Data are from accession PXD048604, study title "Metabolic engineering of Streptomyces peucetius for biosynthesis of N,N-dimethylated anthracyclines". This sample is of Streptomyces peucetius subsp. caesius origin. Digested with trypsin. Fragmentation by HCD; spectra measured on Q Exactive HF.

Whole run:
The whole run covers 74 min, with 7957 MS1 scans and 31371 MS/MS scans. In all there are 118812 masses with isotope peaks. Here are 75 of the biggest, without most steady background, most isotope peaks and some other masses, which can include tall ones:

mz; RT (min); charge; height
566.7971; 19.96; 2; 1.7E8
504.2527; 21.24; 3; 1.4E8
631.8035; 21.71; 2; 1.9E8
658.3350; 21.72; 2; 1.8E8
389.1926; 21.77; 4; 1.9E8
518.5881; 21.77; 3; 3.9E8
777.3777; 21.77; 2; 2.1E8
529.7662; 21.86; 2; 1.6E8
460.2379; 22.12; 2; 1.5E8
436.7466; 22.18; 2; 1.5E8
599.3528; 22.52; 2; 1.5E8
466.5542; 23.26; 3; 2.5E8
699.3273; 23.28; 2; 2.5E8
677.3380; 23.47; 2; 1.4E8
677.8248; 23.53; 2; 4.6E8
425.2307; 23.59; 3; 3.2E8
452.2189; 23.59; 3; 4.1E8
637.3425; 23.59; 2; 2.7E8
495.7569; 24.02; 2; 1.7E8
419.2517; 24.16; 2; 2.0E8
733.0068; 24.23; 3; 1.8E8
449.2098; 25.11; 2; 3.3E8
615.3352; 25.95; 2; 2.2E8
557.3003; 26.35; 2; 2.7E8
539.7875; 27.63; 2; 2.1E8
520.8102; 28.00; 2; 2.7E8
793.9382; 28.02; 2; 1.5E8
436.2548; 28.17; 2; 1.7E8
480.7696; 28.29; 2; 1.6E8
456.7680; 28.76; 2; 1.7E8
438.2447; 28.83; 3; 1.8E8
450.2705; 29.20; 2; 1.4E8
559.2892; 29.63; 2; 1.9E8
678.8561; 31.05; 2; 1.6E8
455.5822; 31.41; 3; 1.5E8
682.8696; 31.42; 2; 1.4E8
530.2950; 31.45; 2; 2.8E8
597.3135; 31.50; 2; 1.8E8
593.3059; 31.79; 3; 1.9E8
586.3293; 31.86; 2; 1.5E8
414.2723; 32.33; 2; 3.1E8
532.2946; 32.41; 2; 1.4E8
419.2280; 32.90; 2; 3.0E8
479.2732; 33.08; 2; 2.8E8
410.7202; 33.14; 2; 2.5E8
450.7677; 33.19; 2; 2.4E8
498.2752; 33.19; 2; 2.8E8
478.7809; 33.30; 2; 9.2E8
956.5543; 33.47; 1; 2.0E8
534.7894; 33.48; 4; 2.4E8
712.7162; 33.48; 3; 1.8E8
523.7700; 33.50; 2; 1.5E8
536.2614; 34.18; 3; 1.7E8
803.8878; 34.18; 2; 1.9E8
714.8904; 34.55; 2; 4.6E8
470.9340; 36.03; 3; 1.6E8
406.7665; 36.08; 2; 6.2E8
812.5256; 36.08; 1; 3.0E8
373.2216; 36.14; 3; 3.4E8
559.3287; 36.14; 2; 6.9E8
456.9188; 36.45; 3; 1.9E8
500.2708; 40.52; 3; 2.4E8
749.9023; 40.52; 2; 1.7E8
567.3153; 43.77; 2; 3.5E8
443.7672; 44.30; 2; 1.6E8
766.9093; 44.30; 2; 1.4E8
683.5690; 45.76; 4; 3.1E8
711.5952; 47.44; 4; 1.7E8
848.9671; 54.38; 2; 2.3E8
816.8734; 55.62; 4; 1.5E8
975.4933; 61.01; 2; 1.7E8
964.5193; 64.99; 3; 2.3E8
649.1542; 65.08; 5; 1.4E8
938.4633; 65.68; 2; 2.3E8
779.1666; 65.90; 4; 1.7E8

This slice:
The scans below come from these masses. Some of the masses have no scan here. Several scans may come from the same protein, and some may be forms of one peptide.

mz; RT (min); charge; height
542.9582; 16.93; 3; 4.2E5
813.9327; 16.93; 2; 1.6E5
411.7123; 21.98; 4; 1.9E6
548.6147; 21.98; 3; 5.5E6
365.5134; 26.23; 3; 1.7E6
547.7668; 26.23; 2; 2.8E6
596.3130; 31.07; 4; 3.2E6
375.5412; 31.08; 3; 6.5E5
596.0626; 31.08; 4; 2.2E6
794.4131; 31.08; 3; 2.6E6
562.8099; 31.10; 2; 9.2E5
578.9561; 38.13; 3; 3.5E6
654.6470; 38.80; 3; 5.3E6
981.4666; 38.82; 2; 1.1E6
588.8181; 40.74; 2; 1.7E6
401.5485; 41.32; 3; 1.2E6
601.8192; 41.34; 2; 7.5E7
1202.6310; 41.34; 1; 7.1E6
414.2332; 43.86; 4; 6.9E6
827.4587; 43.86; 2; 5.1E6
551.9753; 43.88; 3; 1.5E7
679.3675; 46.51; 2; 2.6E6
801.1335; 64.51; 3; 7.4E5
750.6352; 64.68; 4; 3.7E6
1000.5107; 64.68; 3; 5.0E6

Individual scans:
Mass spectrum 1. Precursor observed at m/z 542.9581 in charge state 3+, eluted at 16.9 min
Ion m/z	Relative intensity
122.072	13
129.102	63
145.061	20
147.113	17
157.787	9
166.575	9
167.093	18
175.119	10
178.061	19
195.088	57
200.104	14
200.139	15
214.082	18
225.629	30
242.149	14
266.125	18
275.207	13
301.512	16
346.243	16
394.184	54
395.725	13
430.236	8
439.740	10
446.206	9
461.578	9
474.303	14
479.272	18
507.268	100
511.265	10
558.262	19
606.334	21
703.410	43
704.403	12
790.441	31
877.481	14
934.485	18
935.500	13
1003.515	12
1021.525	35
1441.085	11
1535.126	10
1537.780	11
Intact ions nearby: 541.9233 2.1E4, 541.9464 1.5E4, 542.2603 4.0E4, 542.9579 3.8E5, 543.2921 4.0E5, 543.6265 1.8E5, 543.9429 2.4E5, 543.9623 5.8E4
What each peak is: 129.102: y1-H2O, 145.061: SG internal, 147.113: y1, 167.093: a2, 195.088: b2, 200.104: AQ internal, 200.139: AK internal, 242.149: GAI internal, 266.125: b3, 275.207: y2, 346.243: y3, 394.184: b5, 395.725: y8^2+, 430.236: y9-H2O^2+, 474.303: y4, 479.272: a6, 507.268: b6, 511.265: y11^2+, 606.334: b7, 703.410: y7, 790.441: y8, 877.481: y9, 1003.515: y11-H2O, 1021.525: y11
Best hit: GHAGAIVSGSSGTAQAKK (confidence 99%)

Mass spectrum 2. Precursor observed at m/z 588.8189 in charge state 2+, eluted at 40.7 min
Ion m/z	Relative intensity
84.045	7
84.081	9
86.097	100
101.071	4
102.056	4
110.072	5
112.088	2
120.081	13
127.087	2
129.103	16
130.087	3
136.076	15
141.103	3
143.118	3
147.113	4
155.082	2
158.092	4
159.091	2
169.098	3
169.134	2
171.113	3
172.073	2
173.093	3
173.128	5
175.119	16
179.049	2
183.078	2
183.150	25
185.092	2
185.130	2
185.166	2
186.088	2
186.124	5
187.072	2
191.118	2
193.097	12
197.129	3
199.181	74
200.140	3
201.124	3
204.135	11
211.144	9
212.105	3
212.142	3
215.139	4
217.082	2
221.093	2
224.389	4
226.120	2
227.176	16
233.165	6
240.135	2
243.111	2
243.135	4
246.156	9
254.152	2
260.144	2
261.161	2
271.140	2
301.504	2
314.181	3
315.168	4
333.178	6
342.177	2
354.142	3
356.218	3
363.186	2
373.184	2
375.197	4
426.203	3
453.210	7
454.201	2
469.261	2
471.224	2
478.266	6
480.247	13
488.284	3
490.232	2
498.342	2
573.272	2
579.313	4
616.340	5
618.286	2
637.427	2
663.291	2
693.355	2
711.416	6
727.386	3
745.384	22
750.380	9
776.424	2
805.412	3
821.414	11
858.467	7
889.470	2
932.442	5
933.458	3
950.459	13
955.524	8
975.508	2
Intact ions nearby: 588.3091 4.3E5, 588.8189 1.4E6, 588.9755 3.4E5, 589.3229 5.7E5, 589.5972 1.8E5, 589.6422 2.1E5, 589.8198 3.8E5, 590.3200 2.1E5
What each peak is: 84.045: imm(E-H2O), 84.081: imm(K-NH3), 86.097: imm(L/I), 102.056: imm(E), 120.081: imm(F), 129.103: y1-H2O, 130.087: y1-NH3, 147.113: y1, 172.073: GN internal, 186.124: y2-H2O, 187.072: EG internal, 199.181: a2, 204.135: y2, 215.139: IE-CO internal, 227.176: b2, 243.111: AGN internal, 243.135: IE internal, 271.140: GNV internal, 315.168: y3-H2O, 333.178: y3, 342.177: AGNV internal, 356.218: b3, 480.247: y4, 490.232: NVFE internal, 579.313: y5, 693.355: y6, 750.380: y7, 821.414: y8, 932.442: y9-H2O, 950.459: y9
Best hit: LIEAGNVFEGK (confidence 99%)

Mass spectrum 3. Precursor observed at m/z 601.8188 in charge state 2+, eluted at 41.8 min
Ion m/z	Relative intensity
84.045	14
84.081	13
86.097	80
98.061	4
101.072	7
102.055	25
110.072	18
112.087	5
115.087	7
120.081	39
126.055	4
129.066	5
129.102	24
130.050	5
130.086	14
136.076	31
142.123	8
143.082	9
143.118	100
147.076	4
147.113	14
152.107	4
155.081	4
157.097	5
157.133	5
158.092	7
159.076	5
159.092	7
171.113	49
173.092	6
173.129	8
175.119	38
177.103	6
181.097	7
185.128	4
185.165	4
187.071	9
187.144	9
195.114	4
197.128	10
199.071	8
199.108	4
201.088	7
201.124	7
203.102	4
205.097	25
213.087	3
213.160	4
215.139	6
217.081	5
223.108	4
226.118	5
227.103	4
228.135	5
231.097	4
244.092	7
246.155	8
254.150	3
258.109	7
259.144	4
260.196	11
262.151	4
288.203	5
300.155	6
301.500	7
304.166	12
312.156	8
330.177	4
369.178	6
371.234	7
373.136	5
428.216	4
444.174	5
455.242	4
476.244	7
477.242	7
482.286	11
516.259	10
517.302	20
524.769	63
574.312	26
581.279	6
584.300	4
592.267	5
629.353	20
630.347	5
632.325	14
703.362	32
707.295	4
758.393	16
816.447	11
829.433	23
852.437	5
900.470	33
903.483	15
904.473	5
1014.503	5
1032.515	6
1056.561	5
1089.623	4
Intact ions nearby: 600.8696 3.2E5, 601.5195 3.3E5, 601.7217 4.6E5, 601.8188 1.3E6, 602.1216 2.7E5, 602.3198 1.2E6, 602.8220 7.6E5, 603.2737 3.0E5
What each peak is: 84.045: imm(E-H2O), 84.081: imm(K-NH3), 86.097: imm(L/I), 102.055: imm(E), 129.102: y1-H2O, 130.086: y1-NH3, 143.118: a2, 147.113: y1, 171.113: b2, 244.092: ADG internal, 258.109: GAE internal, 260.196: y2, 300.155: b3, 369.178: b4-H2O, 373.136: DGAE internal, 517.302: y5, 632.325: y6, 703.362: y7, 816.447: y8, 903.483: y9, 1014.503: y10-H2O, 1032.515: y10
Best hit: GLESLADGAEIK (confidence 99%)

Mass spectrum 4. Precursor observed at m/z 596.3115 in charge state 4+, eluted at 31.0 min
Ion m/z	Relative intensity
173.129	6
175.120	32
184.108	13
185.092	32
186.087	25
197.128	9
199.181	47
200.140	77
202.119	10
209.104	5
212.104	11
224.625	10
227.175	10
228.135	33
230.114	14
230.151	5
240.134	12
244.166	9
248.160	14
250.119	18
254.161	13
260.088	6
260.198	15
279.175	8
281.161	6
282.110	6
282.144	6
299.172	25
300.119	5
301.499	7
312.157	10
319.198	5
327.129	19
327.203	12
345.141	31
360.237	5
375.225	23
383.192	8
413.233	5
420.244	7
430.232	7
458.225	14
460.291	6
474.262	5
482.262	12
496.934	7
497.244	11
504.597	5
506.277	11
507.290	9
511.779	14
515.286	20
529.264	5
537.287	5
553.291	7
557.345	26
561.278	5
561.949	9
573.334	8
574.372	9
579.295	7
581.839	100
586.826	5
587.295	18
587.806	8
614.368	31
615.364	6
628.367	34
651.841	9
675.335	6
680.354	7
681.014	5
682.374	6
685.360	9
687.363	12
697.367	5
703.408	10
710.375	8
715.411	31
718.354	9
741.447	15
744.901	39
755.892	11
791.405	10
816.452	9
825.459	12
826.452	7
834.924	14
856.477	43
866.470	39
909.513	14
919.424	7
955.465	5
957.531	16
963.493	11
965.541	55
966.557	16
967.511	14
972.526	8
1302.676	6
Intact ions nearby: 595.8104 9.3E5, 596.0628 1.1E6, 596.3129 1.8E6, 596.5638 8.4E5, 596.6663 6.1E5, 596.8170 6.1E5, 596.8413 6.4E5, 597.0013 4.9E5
What each peak is: 199.181: a2, 227.175: b2, 230.151: y2-H2O, 248.160: y2, 319.198: y3, 420.244: y4, 651.841: y12^2+, 680.354: y6, 681.014: y20^3+, 687.363: y13^2+, 755.892: y14^2+, 791.405: y15^2+, 834.924: y16^2+, 963.493: y19^2+, 1302.676: y12
Best hit: IINN[Deamidated]GSISAHAPRPNSAPYTATK isolated at M+1 (confidence 75%) / IIN[Deamidated]NGSISAHAPRPNSAPYTATK isolated at M+1 (confidence 15%)

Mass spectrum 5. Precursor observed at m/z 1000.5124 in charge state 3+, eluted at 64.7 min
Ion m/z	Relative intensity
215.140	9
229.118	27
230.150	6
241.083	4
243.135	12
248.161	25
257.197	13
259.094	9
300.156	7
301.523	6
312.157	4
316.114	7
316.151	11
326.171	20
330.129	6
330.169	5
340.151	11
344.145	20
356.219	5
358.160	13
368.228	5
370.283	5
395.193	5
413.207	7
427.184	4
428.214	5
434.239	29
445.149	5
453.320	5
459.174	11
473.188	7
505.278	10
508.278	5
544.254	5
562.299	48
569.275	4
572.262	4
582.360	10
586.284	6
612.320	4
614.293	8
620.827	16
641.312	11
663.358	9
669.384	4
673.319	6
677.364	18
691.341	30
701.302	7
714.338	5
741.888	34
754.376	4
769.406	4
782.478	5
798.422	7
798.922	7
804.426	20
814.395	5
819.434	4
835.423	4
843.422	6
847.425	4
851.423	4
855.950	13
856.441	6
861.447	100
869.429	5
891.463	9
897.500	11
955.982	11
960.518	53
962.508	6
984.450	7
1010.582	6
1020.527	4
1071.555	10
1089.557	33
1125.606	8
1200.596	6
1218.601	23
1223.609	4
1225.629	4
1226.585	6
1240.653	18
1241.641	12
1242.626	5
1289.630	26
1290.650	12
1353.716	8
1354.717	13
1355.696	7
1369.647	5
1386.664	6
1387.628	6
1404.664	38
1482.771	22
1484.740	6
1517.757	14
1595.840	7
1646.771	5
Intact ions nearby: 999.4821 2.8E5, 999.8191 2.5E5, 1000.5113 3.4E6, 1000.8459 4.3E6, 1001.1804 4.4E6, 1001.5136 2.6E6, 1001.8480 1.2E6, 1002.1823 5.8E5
What each peak is: 215.140: LE-CO internal, 229.118: VE internal, 230.150: y2-H2O, 241.083: EE-H2O internal, 243.135: LE internal, 248.161: y2, 257.197: b2, 259.094: EE internal, 300.156: IDA internal, 312.157: ESL-H2O internal, 316.114: DAE internal, 316.151: VES internal, 326.171: PVE internal, 330.129: AEE internal, 330.169: ESL internal, 340.151: DLE-H2O internal, 344.145: DLD internal, 356.219: LEI internal, 358.160: DLE internal, 434.239: y3, 453.320: b4, 459.174: DLDD internal, 473.188: DDLE internal, 505.278: y4, 562.299: y5, 582.360: b5, 612.320: b11-NH3^2+, 620.827: b11^2+, 641.312: PVESLD internal, 669.384: b6, 673.319: y6-H2O, 677.364: b12^2+, 691.341: y6, 741.888: b13^2+, 782.478: b7, 798.422: b14^2+, 798.922: b14^2+ M+1, 804.426: y7, 843.422: y8-H2O, 847.425: b15-NH3^2+, 855.950: b15^2+, 861.447: y8, 891.463: b16^2+, 897.500: b8, 955.982: b17^2+, 960.518: y9, 1010.582: b9, 1071.555: y10-H2O, 1089.557: y10, 1125.606: b10, 1200.596: y11-H2O, 1218.601: y11, 1223.609: b11-NH3, 1240.653: b11, 1289.630: y12, 1353.716: b12, 1354.717: b12 M+1, 1386.664: y13-H2O, 1387.628: y13-NH3, 1404.664: y13, 1482.771: b13, 1517.757: y14, 1595.840: b14, 1646.771: y15
Best hit: KKPVESLDLDDLEIDAEEVGLEGAWTK (confidence 99%)

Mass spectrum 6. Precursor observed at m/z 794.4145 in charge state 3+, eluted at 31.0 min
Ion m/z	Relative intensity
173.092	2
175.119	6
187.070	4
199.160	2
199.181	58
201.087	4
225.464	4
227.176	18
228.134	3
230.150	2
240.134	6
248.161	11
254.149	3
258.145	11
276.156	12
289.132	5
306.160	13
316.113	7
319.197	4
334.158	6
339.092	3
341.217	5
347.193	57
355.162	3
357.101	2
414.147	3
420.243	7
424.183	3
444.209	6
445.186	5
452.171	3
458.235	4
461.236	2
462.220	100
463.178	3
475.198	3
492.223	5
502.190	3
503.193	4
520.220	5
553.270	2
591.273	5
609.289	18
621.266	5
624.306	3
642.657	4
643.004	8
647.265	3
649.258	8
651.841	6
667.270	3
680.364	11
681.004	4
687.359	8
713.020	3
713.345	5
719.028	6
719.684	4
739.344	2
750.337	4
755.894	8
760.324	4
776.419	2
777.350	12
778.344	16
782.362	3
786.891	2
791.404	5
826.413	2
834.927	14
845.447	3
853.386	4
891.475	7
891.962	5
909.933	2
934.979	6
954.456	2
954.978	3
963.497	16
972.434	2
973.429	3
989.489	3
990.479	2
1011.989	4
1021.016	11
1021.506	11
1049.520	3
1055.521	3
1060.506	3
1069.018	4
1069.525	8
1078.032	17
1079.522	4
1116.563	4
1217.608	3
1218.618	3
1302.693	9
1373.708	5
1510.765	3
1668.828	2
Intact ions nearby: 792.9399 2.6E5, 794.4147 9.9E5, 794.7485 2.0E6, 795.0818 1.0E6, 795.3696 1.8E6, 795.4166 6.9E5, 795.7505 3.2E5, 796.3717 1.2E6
What each peak is: 199.181: a2, 227.176: b2, 230.150: y2-H2O, 240.134: GSI-H2O internal, 248.161: y2, 258.145: GSI internal, 319.197: y3, 341.217: b3, 420.243: y4, 651.841: y12^2+, 680.364: y6, 681.004: y20^3+, 687.359: y13^2+, 755.894: y14^2+, 791.404: y15^2+, 826.413: y16-NH3^2+, 834.927: y16^2+, 891.475: y17^2+, 934.979: y18^2+, 954.978: y19-NH3^2+, 963.497: y19^2+, 1011.989: y20-H2O^2+, 1021.016: y20^2+, 1049.520: y10, 1069.018: y21-H2O^2+, 1069.525: y21-NH3^2+, 1078.032: y21^2+, 1302.693: y12, 1373.708: y13, 1510.765: y14, 1668.828: y16
Best hit: IINN[Deamidated]GSISAHAPRPNSAPYTATK (confidence 90%)

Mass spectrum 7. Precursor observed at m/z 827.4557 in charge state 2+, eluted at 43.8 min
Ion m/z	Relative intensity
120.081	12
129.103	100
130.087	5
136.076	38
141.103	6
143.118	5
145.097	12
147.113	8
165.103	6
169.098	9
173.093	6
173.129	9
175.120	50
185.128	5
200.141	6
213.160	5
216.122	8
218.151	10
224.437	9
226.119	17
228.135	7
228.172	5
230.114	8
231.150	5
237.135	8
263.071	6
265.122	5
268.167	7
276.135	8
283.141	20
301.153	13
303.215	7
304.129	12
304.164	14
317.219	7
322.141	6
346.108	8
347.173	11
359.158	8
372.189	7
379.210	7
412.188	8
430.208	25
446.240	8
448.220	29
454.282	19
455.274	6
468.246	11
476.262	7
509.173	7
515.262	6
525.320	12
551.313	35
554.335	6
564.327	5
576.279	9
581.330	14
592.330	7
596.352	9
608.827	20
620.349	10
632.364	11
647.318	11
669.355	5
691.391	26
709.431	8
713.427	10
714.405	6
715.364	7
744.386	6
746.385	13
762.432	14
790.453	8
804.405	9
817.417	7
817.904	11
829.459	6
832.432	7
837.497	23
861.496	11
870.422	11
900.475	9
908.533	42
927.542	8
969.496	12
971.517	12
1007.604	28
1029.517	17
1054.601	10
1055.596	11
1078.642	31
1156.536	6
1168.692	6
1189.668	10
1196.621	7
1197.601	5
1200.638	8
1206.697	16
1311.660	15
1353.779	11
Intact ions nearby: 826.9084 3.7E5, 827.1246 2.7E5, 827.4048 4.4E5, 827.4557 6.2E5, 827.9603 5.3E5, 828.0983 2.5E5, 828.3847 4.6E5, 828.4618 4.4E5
What each peak is: 120.081: imm(F), 129.103: y1-H2O, 130.087: y1-NH3, 147.113: y1, 200.141: y2-H2O, 218.151: y2, 228.135: VAG internal, 283.141: b3-H2O, 301.153: b3, 317.219: y3, 347.173: FQA internal, 379.210: AAHV internal, 430.208: b4-H2O, 448.220: b4, 454.282: y4, 525.320: y5, 576.279: b5, 596.352: y6, 647.318: b6, 669.355: b14^2+, 709.431: y7, 746.385: b7, 817.417: b8, 837.497: y9, 908.533: y10, 1007.604: y11, 1078.642: y12, 1189.668: y13-NH3, 1200.638: b13, 1206.697: y13, 1353.779: y14
Best hit: GDKFQAVAGALAAHVAK (confidence 90%)
Likely co-fragmented peptide: TAGEIKLVQVKDGAVVGVHMVGDR/3 at m/z 826.79, with 173.093: b2, 175.120: y1, 230.114: b3, 359.158: b4, 446.240: y4, 969.496: y9, 1196.621: y12, 1311.660: y13

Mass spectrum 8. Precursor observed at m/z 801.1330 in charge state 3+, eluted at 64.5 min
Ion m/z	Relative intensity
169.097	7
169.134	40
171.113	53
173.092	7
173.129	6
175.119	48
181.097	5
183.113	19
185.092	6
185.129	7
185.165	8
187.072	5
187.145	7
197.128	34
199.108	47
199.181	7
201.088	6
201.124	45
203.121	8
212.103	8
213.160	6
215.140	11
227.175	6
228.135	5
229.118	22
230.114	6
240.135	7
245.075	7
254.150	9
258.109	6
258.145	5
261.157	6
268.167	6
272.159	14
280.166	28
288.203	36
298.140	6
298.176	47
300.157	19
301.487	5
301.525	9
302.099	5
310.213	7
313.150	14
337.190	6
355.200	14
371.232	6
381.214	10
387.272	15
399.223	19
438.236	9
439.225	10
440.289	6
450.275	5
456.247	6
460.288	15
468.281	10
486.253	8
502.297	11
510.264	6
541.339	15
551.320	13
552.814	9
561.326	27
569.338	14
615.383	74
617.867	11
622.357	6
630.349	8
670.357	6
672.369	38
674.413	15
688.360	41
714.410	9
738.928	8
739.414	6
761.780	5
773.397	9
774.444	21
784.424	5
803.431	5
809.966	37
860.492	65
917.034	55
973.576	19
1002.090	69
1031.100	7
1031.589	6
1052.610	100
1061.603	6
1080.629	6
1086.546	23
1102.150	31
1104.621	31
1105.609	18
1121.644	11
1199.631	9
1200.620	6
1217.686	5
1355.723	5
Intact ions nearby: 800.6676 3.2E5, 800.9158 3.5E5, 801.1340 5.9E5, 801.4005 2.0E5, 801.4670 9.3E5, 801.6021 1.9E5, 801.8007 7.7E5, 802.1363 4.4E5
What each peak is: 169.134: PV-CO internal, 171.113: a2, 173.092: TA internal, 173.129: VT-CO internal, 175.119: y1, 181.097: b2-H2O, 183.113: VT-H2O internal, 185.165: LV-CO internal, 187.145: LT-CO internal, 197.128: PV internal, 199.108: b2, 199.181: LL-CO internal, 201.088: AE internal, 201.124: VT internal, 213.160: LV internal, 215.140: LT internal, 227.175: LL internal, 240.135: VTG-H2O internal, 254.150: TGL-H2O internal, 258.145: VTG internal, 272.159: TGL internal, 280.166: b3-H2O, 298.176: b3, 355.200: PVTG internal, 371.232: a4, 381.214: b4-H2O, 387.272: y3, 399.223: b4, 438.236: b5-H2O, 456.247: b5, 468.281: PVTGL internal, 551.320: b6-H2O, 552.814: y10-NH3^2+, 561.326: y10^2+, 617.867: y11^2+, 674.413: y12^2+, 714.410: y6, 738.928: y13^2+, 774.444: y14^2+, 809.966: y15^2+, 860.492: y16^2+, 917.034: y17^2+, 973.576: y18^2+, 1002.090: y19^2+, 1052.610: y20^2+, 1102.150: y21^2+, 1104.621: y10-NH3, 1121.644: y10
Best hit: TPVTGLLTAAELLPPGRPTELVR (confidence 99%)
Likely co-fragmented peptide: EVLDAAAGLEGHIFNLGHGVLPTTDPDALTR/4 at m/z 800.67, with 229.118: b2, 460.288: y4, 672.369: y6, 1086.546: y10, 1199.631: y11, 1355.723: y13

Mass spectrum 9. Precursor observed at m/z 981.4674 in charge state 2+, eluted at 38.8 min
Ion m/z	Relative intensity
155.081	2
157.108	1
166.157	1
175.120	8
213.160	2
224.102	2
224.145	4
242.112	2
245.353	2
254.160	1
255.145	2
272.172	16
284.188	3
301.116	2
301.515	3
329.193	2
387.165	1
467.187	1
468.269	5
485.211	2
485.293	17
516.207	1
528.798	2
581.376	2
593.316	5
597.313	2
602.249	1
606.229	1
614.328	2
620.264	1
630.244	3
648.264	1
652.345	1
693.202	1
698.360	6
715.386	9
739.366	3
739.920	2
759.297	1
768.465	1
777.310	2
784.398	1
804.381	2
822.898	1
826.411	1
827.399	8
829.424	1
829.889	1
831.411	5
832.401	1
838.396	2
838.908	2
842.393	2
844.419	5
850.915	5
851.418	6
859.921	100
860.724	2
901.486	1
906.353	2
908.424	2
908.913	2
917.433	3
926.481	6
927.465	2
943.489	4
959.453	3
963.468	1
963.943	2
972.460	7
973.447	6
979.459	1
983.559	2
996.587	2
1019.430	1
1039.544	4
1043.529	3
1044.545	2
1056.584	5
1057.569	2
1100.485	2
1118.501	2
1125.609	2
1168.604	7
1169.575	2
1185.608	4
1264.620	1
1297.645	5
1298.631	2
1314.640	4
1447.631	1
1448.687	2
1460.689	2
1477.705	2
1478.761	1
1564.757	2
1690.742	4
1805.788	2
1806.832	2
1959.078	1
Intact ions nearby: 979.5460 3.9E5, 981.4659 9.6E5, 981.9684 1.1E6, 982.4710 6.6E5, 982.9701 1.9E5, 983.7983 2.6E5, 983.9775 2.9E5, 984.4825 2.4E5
What each peak is: 155.081: GP internal, 157.108: y1-H2O, 175.120: y1, 213.160: LV internal, 224.102: GPS-H2O internal, 242.112: GPS internal, 254.160: y2-H2O, 255.145: y2-NH3, 272.172: y2, 301.116: b4, 467.187: b6-H2O, 468.269: y4-NH3, 485.293: y4, 528.798: y9^2+, 593.316: y10^2+, 597.313: y5-NH3, 614.328: y5, 620.264: a7, 630.244: b7-H2O, 648.264: b7, 698.360: y6-NH3, 715.386: y6, 739.366: y12^2+, 759.297: b8-H2O, 777.310: b8, 822.898: y14-NH3^2+, 826.411: y7-H2O, 827.399: y7-NH3, 831.411: y14^2+, 844.419: y7, 850.915: y15-H2O^2+, 851.418: y15-NH3^2+, 859.921: y15^2+, 906.353: b9, 908.424: y16-H2O^2+, 908.913: y16-NH3^2+, 917.433: y16^2+, 926.481: y8-NH3, 943.489: y8, 972.460: p-H2O^2+, 1019.430: b10, 1039.544: y9-NH3, 1056.584: y9, 1100.485: b11-H2O, 1118.501: b11, 1168.604: y10-NH3, 1185.608: y10, 1297.645: y11-NH3, 1314.640: y11, 1460.689: y12-NH3, 1477.705: y12, 1564.757: y13, 1690.742: b16
Best hit: AGDGPSYEELVETEGRPR (confidence 99%)

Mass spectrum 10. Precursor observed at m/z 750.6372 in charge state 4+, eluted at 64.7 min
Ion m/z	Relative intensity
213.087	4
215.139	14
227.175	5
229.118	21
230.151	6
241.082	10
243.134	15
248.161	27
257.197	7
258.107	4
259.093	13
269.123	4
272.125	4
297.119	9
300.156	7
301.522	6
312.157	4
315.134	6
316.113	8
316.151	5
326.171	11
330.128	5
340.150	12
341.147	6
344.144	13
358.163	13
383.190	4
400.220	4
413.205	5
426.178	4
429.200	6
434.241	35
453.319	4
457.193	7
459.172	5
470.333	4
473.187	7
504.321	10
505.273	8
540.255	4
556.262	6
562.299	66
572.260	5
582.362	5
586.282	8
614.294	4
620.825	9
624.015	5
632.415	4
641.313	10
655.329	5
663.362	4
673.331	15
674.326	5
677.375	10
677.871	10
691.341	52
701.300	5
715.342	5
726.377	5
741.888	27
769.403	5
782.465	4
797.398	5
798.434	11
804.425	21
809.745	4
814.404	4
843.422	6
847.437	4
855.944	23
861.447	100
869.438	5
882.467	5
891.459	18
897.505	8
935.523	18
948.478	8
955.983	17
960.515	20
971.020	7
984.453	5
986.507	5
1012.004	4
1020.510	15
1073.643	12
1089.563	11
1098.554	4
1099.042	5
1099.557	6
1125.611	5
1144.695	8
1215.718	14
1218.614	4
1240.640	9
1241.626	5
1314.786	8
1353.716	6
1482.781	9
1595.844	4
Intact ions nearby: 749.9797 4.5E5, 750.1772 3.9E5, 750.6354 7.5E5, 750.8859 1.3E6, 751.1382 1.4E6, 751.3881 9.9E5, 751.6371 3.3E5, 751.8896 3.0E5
The same neutral mass as scan 5, in a different charge state and at about the same time. Shared peaks include that scan's y4, y5, y6, y7, y8, y9, y10 and y11.
What each peak is: 215.139: LE-CO internal, 229.118: VE internal, 230.151: y2-H2O, 241.082: EE-H2O internal, 243.134: LE internal, 248.161: y2, 257.197: b2, 258.107: EGA internal, 259.093: EE internal, 300.156: IDA internal, 316.113: DAE internal, 316.151: VES internal, 326.171: PVE internal, 330.128: AEE internal, 340.150: DLE-H2O internal, 344.144: DLD internal, 358.163: DLE internal, 413.205: PVES internal, 429.200: EIDA internal, 434.241: y3, 453.319: b4, 459.172: DLDD internal, 473.187: DDLE internal, 505.273: y4, 562.299: y5, 582.362: b5, 620.825: b11^2+, 641.313: PVESLD internal, 673.331: y6-H2O, 677.375: b12^2+, 677.871: b12^2+ M+1, 691.341: y6, 741.888: b13^2+, 798.434: b14^2+, 804.425: y7, 847.437: b15-NH3^2+, 855.944: b15^2+, 861.447: y8, 882.467: b16-H2O^2+, 891.459: b16^2+, 897.505: b8, 955.983: b17^2+, 960.515: y9, 1012.004: b18-NH3^2+, 1020.510: b18^2+, 1089.563: y10, 1098.554: b20^2+, 1125.611: b10, 1218.614: y11, 1240.640: b11, 1353.716: b12, 1482.781: b13, 1595.844: b14
Best hit: KKPVESLDLDDLEIDAEEVGLEGAWTK (confidence 99%)

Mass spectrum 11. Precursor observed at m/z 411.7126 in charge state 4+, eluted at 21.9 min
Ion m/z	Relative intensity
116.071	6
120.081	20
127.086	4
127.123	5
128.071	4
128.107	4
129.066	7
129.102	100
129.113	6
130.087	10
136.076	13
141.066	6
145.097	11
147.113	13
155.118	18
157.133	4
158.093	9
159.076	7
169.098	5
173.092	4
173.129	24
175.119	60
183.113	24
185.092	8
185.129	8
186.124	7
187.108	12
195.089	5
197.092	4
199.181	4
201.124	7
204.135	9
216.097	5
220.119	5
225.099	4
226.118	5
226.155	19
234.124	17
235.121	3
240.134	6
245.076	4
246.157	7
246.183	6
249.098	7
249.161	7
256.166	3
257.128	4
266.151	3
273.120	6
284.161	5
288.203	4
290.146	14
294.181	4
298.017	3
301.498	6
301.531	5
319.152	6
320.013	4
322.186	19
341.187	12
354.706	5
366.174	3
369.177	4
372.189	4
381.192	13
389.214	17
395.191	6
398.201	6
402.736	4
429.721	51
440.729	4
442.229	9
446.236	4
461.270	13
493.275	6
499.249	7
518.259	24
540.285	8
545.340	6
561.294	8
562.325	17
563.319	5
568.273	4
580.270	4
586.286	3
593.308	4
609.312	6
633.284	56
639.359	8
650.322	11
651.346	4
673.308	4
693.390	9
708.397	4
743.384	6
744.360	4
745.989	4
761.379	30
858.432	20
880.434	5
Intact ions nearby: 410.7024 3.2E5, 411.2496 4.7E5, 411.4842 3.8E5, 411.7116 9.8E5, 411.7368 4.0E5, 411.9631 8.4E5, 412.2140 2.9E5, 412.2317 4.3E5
What each peak is: 129.113: imm(R), 158.093: y1-NH3, 175.119: y1, 186.124: y3-H2O^2+, 187.108: a2, 197.092: b2-H2O, 288.203: y2, 369.177: APEA internal, 372.189: y7-H2O^2+, 381.192: y7^2+, 429.721: y8^2+, 442.229: b5, 561.294: y5, 761.379: y7, 858.432: y8
Best hit: DVLGGSVSAPEAGDTIR (confidence 90%)

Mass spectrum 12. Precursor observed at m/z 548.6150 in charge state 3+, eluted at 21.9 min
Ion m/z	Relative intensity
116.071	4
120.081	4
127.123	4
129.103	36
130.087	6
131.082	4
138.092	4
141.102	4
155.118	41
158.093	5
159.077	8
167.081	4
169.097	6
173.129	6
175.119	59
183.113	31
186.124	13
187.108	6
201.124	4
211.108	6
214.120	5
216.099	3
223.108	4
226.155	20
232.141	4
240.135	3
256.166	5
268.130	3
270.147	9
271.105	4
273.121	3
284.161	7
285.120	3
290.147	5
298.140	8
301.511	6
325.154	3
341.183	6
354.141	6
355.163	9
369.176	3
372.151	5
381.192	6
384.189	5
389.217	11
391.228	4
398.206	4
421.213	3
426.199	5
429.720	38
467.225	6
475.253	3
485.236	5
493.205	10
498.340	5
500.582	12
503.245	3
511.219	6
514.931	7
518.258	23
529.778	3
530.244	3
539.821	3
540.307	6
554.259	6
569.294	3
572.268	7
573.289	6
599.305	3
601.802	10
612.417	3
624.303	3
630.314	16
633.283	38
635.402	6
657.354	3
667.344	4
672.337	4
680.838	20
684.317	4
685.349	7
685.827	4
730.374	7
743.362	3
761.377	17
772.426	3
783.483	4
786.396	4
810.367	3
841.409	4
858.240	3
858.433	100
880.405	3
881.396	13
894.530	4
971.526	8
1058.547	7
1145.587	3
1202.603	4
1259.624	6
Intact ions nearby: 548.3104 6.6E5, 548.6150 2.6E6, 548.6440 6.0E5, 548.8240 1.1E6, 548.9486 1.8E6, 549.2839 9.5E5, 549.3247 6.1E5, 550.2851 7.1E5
Same neutral mass as scan 11, in a different charge state and at about the same time. Shared peaks include scan 11's y1, y7, y7^2+, y8 and y8^2+.
What each peak is: 158.093: y1-NH3, 175.119: y1, 186.124: y3-H2O^2+, 187.108: a2, 298.140: APE internal, 355.163: PEAG internal, 369.176: APEA internal, 381.192: y7^2+, 429.720: y8^2+, 601.802: y12^2+, 630.314: y13^2+, 743.362: y7-H2O, 761.377: y7, 786.396: b9, 841.409: y8-NH3, 858.433: y8, 1202.603: y12, 1259.624: y13
Best hit: DVLGGSVSAPEAGDTIR (confidence 90%)

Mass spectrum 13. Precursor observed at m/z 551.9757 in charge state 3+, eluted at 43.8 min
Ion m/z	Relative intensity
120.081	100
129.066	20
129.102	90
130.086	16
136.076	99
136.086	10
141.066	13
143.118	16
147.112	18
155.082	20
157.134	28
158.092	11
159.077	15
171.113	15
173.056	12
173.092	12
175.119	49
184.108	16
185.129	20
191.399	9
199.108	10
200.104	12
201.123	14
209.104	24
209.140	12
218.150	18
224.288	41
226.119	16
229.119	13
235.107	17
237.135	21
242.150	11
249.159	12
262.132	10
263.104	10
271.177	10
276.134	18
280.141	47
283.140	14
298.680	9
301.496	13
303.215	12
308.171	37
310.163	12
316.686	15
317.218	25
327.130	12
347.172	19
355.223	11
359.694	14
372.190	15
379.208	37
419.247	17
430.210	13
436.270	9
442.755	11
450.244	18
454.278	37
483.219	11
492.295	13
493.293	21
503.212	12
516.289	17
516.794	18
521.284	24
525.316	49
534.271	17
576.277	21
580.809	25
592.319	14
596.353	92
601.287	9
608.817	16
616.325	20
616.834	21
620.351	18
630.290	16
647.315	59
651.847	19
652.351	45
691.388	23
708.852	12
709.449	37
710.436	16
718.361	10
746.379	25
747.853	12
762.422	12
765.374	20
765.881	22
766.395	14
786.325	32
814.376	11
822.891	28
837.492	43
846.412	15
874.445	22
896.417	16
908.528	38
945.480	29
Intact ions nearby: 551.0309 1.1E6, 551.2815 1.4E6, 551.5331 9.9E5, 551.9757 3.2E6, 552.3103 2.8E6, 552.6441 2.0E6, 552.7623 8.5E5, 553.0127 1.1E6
Same neutral mass as scan 7, at another charge and at about the same time. Shared peaks include that scan's y1, y2, y3, y4, y5, y6, y9 and y10.
What each peak is: 120.081: imm(F), 129.102: y1-H2O, 130.086: y1-NH3, 147.112: y1, 173.056: b2, 200.104: AGA internal, 201.123: y2-NH3, 218.150: y2, 242.150: AVA internal, 280.141: AAH internal, 283.140: b3-H2O, 298.680: y6^2+, 308.171: AHV internal, 317.218: y3, 347.172: FQA internal, 355.223: y7^2+, 379.208: AAHV internal, 419.247: y9^2+, 430.210: b4-H2O, 436.270: y4-H2O, 454.278: y4, 525.316: y5, 576.277: b5, 596.353: y6, 630.290: b6-NH3, 647.315: b6, 746.379: b7, 837.492: y9, 874.445: b9, 908.528: y10, 945.480: b10
Best hit: GDKFQAVAGALAAHVAK (confidence 99%)

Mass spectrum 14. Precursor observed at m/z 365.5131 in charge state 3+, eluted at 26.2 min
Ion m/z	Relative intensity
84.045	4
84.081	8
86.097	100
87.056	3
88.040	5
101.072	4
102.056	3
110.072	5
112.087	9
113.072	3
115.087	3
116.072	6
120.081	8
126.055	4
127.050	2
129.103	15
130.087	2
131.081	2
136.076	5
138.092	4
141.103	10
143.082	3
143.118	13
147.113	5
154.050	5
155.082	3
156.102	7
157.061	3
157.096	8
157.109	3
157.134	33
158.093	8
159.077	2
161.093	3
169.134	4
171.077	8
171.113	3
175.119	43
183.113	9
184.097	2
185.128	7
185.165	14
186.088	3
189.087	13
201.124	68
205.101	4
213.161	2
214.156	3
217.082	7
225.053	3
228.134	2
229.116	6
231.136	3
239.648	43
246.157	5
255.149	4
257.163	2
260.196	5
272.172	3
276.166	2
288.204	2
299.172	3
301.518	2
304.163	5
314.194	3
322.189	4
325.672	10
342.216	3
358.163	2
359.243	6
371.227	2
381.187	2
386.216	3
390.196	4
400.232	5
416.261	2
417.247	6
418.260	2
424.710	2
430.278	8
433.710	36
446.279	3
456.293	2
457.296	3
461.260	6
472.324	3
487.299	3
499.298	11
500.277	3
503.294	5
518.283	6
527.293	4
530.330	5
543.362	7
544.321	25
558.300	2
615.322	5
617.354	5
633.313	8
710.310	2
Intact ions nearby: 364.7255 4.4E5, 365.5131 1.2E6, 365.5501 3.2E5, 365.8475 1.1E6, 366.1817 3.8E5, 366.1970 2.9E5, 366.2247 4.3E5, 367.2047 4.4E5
What each peak is: 84.045: imm(E-H2O), 86.097: imm(L/I), 88.040: a1, 102.056: imm(E), 112.087: imm(R-NH3), 120.081: imm(F), 157.109: y1-H2O, 158.093: y1-NH3, 175.119: y1, 189.087: SE-CO internal, 201.124: a2, 217.082: SE internal, 229.116: b2, 231.136: y3-NH3^2+, 239.648: y3^2+, 314.194: y2-NH3, 325.672: y5^2+, 381.187: y6-H2O^2+, 390.196: y6^2+, 424.710: y7-H2O^2+, 433.710: y7^2+, 461.260: y3-NH3, 633.313: y5-NH3
Best hit: DLSEGDFRR (confidence 95%)

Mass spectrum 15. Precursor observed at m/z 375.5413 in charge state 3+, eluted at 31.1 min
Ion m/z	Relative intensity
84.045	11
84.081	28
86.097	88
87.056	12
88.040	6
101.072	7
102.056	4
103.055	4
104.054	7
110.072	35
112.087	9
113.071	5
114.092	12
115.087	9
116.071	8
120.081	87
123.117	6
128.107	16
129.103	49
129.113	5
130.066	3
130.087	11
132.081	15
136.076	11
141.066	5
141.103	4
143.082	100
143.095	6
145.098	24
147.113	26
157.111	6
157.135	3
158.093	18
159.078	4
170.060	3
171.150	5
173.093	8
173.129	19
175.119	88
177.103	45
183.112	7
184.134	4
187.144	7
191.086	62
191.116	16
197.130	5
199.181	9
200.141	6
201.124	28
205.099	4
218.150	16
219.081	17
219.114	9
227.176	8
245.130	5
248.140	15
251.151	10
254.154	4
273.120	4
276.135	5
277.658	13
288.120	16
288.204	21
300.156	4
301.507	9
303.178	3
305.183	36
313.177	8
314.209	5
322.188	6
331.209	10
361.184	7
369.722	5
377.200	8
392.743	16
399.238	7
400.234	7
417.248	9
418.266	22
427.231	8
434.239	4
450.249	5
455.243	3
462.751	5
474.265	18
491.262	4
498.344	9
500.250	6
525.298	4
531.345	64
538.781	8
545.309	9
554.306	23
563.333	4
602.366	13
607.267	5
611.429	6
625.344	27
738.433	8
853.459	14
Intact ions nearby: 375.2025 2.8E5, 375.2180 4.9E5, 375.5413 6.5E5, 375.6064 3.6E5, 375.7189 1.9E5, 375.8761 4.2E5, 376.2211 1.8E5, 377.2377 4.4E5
What each peak is: 84.045: imm(E-H2O), 86.097: imm(L/I), 88.040: imm(D), 102.056: imm(E), 110.072: imm(H), 112.087: imm(R-NH3), 129.113: imm(R), 157.111: y1-H2O, 158.093: y1-NH3, 173.129: a2, 175.119: y1, 183.112: b2-H2O, 201.124: b2, 254.154: b3-H2O, 277.658: y4^2+, 288.120: TAD internal, 288.204: y2, 300.156: ADI internal, 313.177: y5^2+, 322.188: IAH internal, 369.722: y6^2+, 399.238: y3-H2O, 417.248: y3, 427.231: y7^2+, 462.751: y8^2+, 554.306: y4, 625.344: y5, 738.433: y6, 853.459: y7
Best hit: VTADIAHELR (confidence 99%)

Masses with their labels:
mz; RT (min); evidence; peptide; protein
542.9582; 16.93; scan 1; GHAGAIVSGSSGTAQAKK; -
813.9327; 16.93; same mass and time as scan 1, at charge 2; GHAGAIVSGSSGTAQAKK; -
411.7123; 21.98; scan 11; DVLGGSVSAPEAGDTIR; -
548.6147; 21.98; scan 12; DVLGGSVSAPEAGDTIR; -
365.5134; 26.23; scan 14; DLSEGDFRR; -
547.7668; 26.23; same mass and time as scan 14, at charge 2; DLSEGDFRR; -
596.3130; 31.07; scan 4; IINN[Deamidated]GSISAHAPRPNSAPYTATK isolated at M+1 (uncertain); -
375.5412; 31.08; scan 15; VTADIAHELR; histidine kinase (A0ABY6I9U9)
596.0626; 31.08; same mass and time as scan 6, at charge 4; IINN[Deamidated]GSISAHAPRPNSAPYTATK; -
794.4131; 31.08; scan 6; IINN[Deamidated]GSISAHAPRPNSAPYTATK; -
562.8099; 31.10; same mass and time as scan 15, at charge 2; VTADIAHELR; histidine kinase (A0ABY6I9U9)
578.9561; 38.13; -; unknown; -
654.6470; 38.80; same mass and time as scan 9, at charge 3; AGDGPSYEELVETEGRPR; -
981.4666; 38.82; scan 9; AGDGPSYEELVETEGRPR; -
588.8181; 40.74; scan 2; LIEAGNVFEGK; -
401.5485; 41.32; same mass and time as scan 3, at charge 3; GLESLADGAEIK; -
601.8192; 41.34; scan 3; GLESLADGAEIK; -
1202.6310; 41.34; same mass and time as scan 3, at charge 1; GLESLADGAEIK; -
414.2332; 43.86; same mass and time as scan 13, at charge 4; GDKFQAVAGALAAHVAK; -
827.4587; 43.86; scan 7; GDKFQAVAGALAAHVAK; -
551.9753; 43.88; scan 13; GDKFQAVAGALAAHVAK; -
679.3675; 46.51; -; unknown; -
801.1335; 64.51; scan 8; TPVTGLLTAAELLPPGRPTELVR; histidine kinase (A0ABY6I9U9)
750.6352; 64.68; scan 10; KKPVESLDLDDLEIDAEEVGLEGAWTK; -
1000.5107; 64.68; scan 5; KKPVESLDLDDLEIDAEEVGLEGAWTK; -

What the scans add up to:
- Scans 8 and 15: 2 peptides of histidine kinase (OGH68_20600, A0ABY6I9U9). These scans cover residues 220-252 of its 453 residues.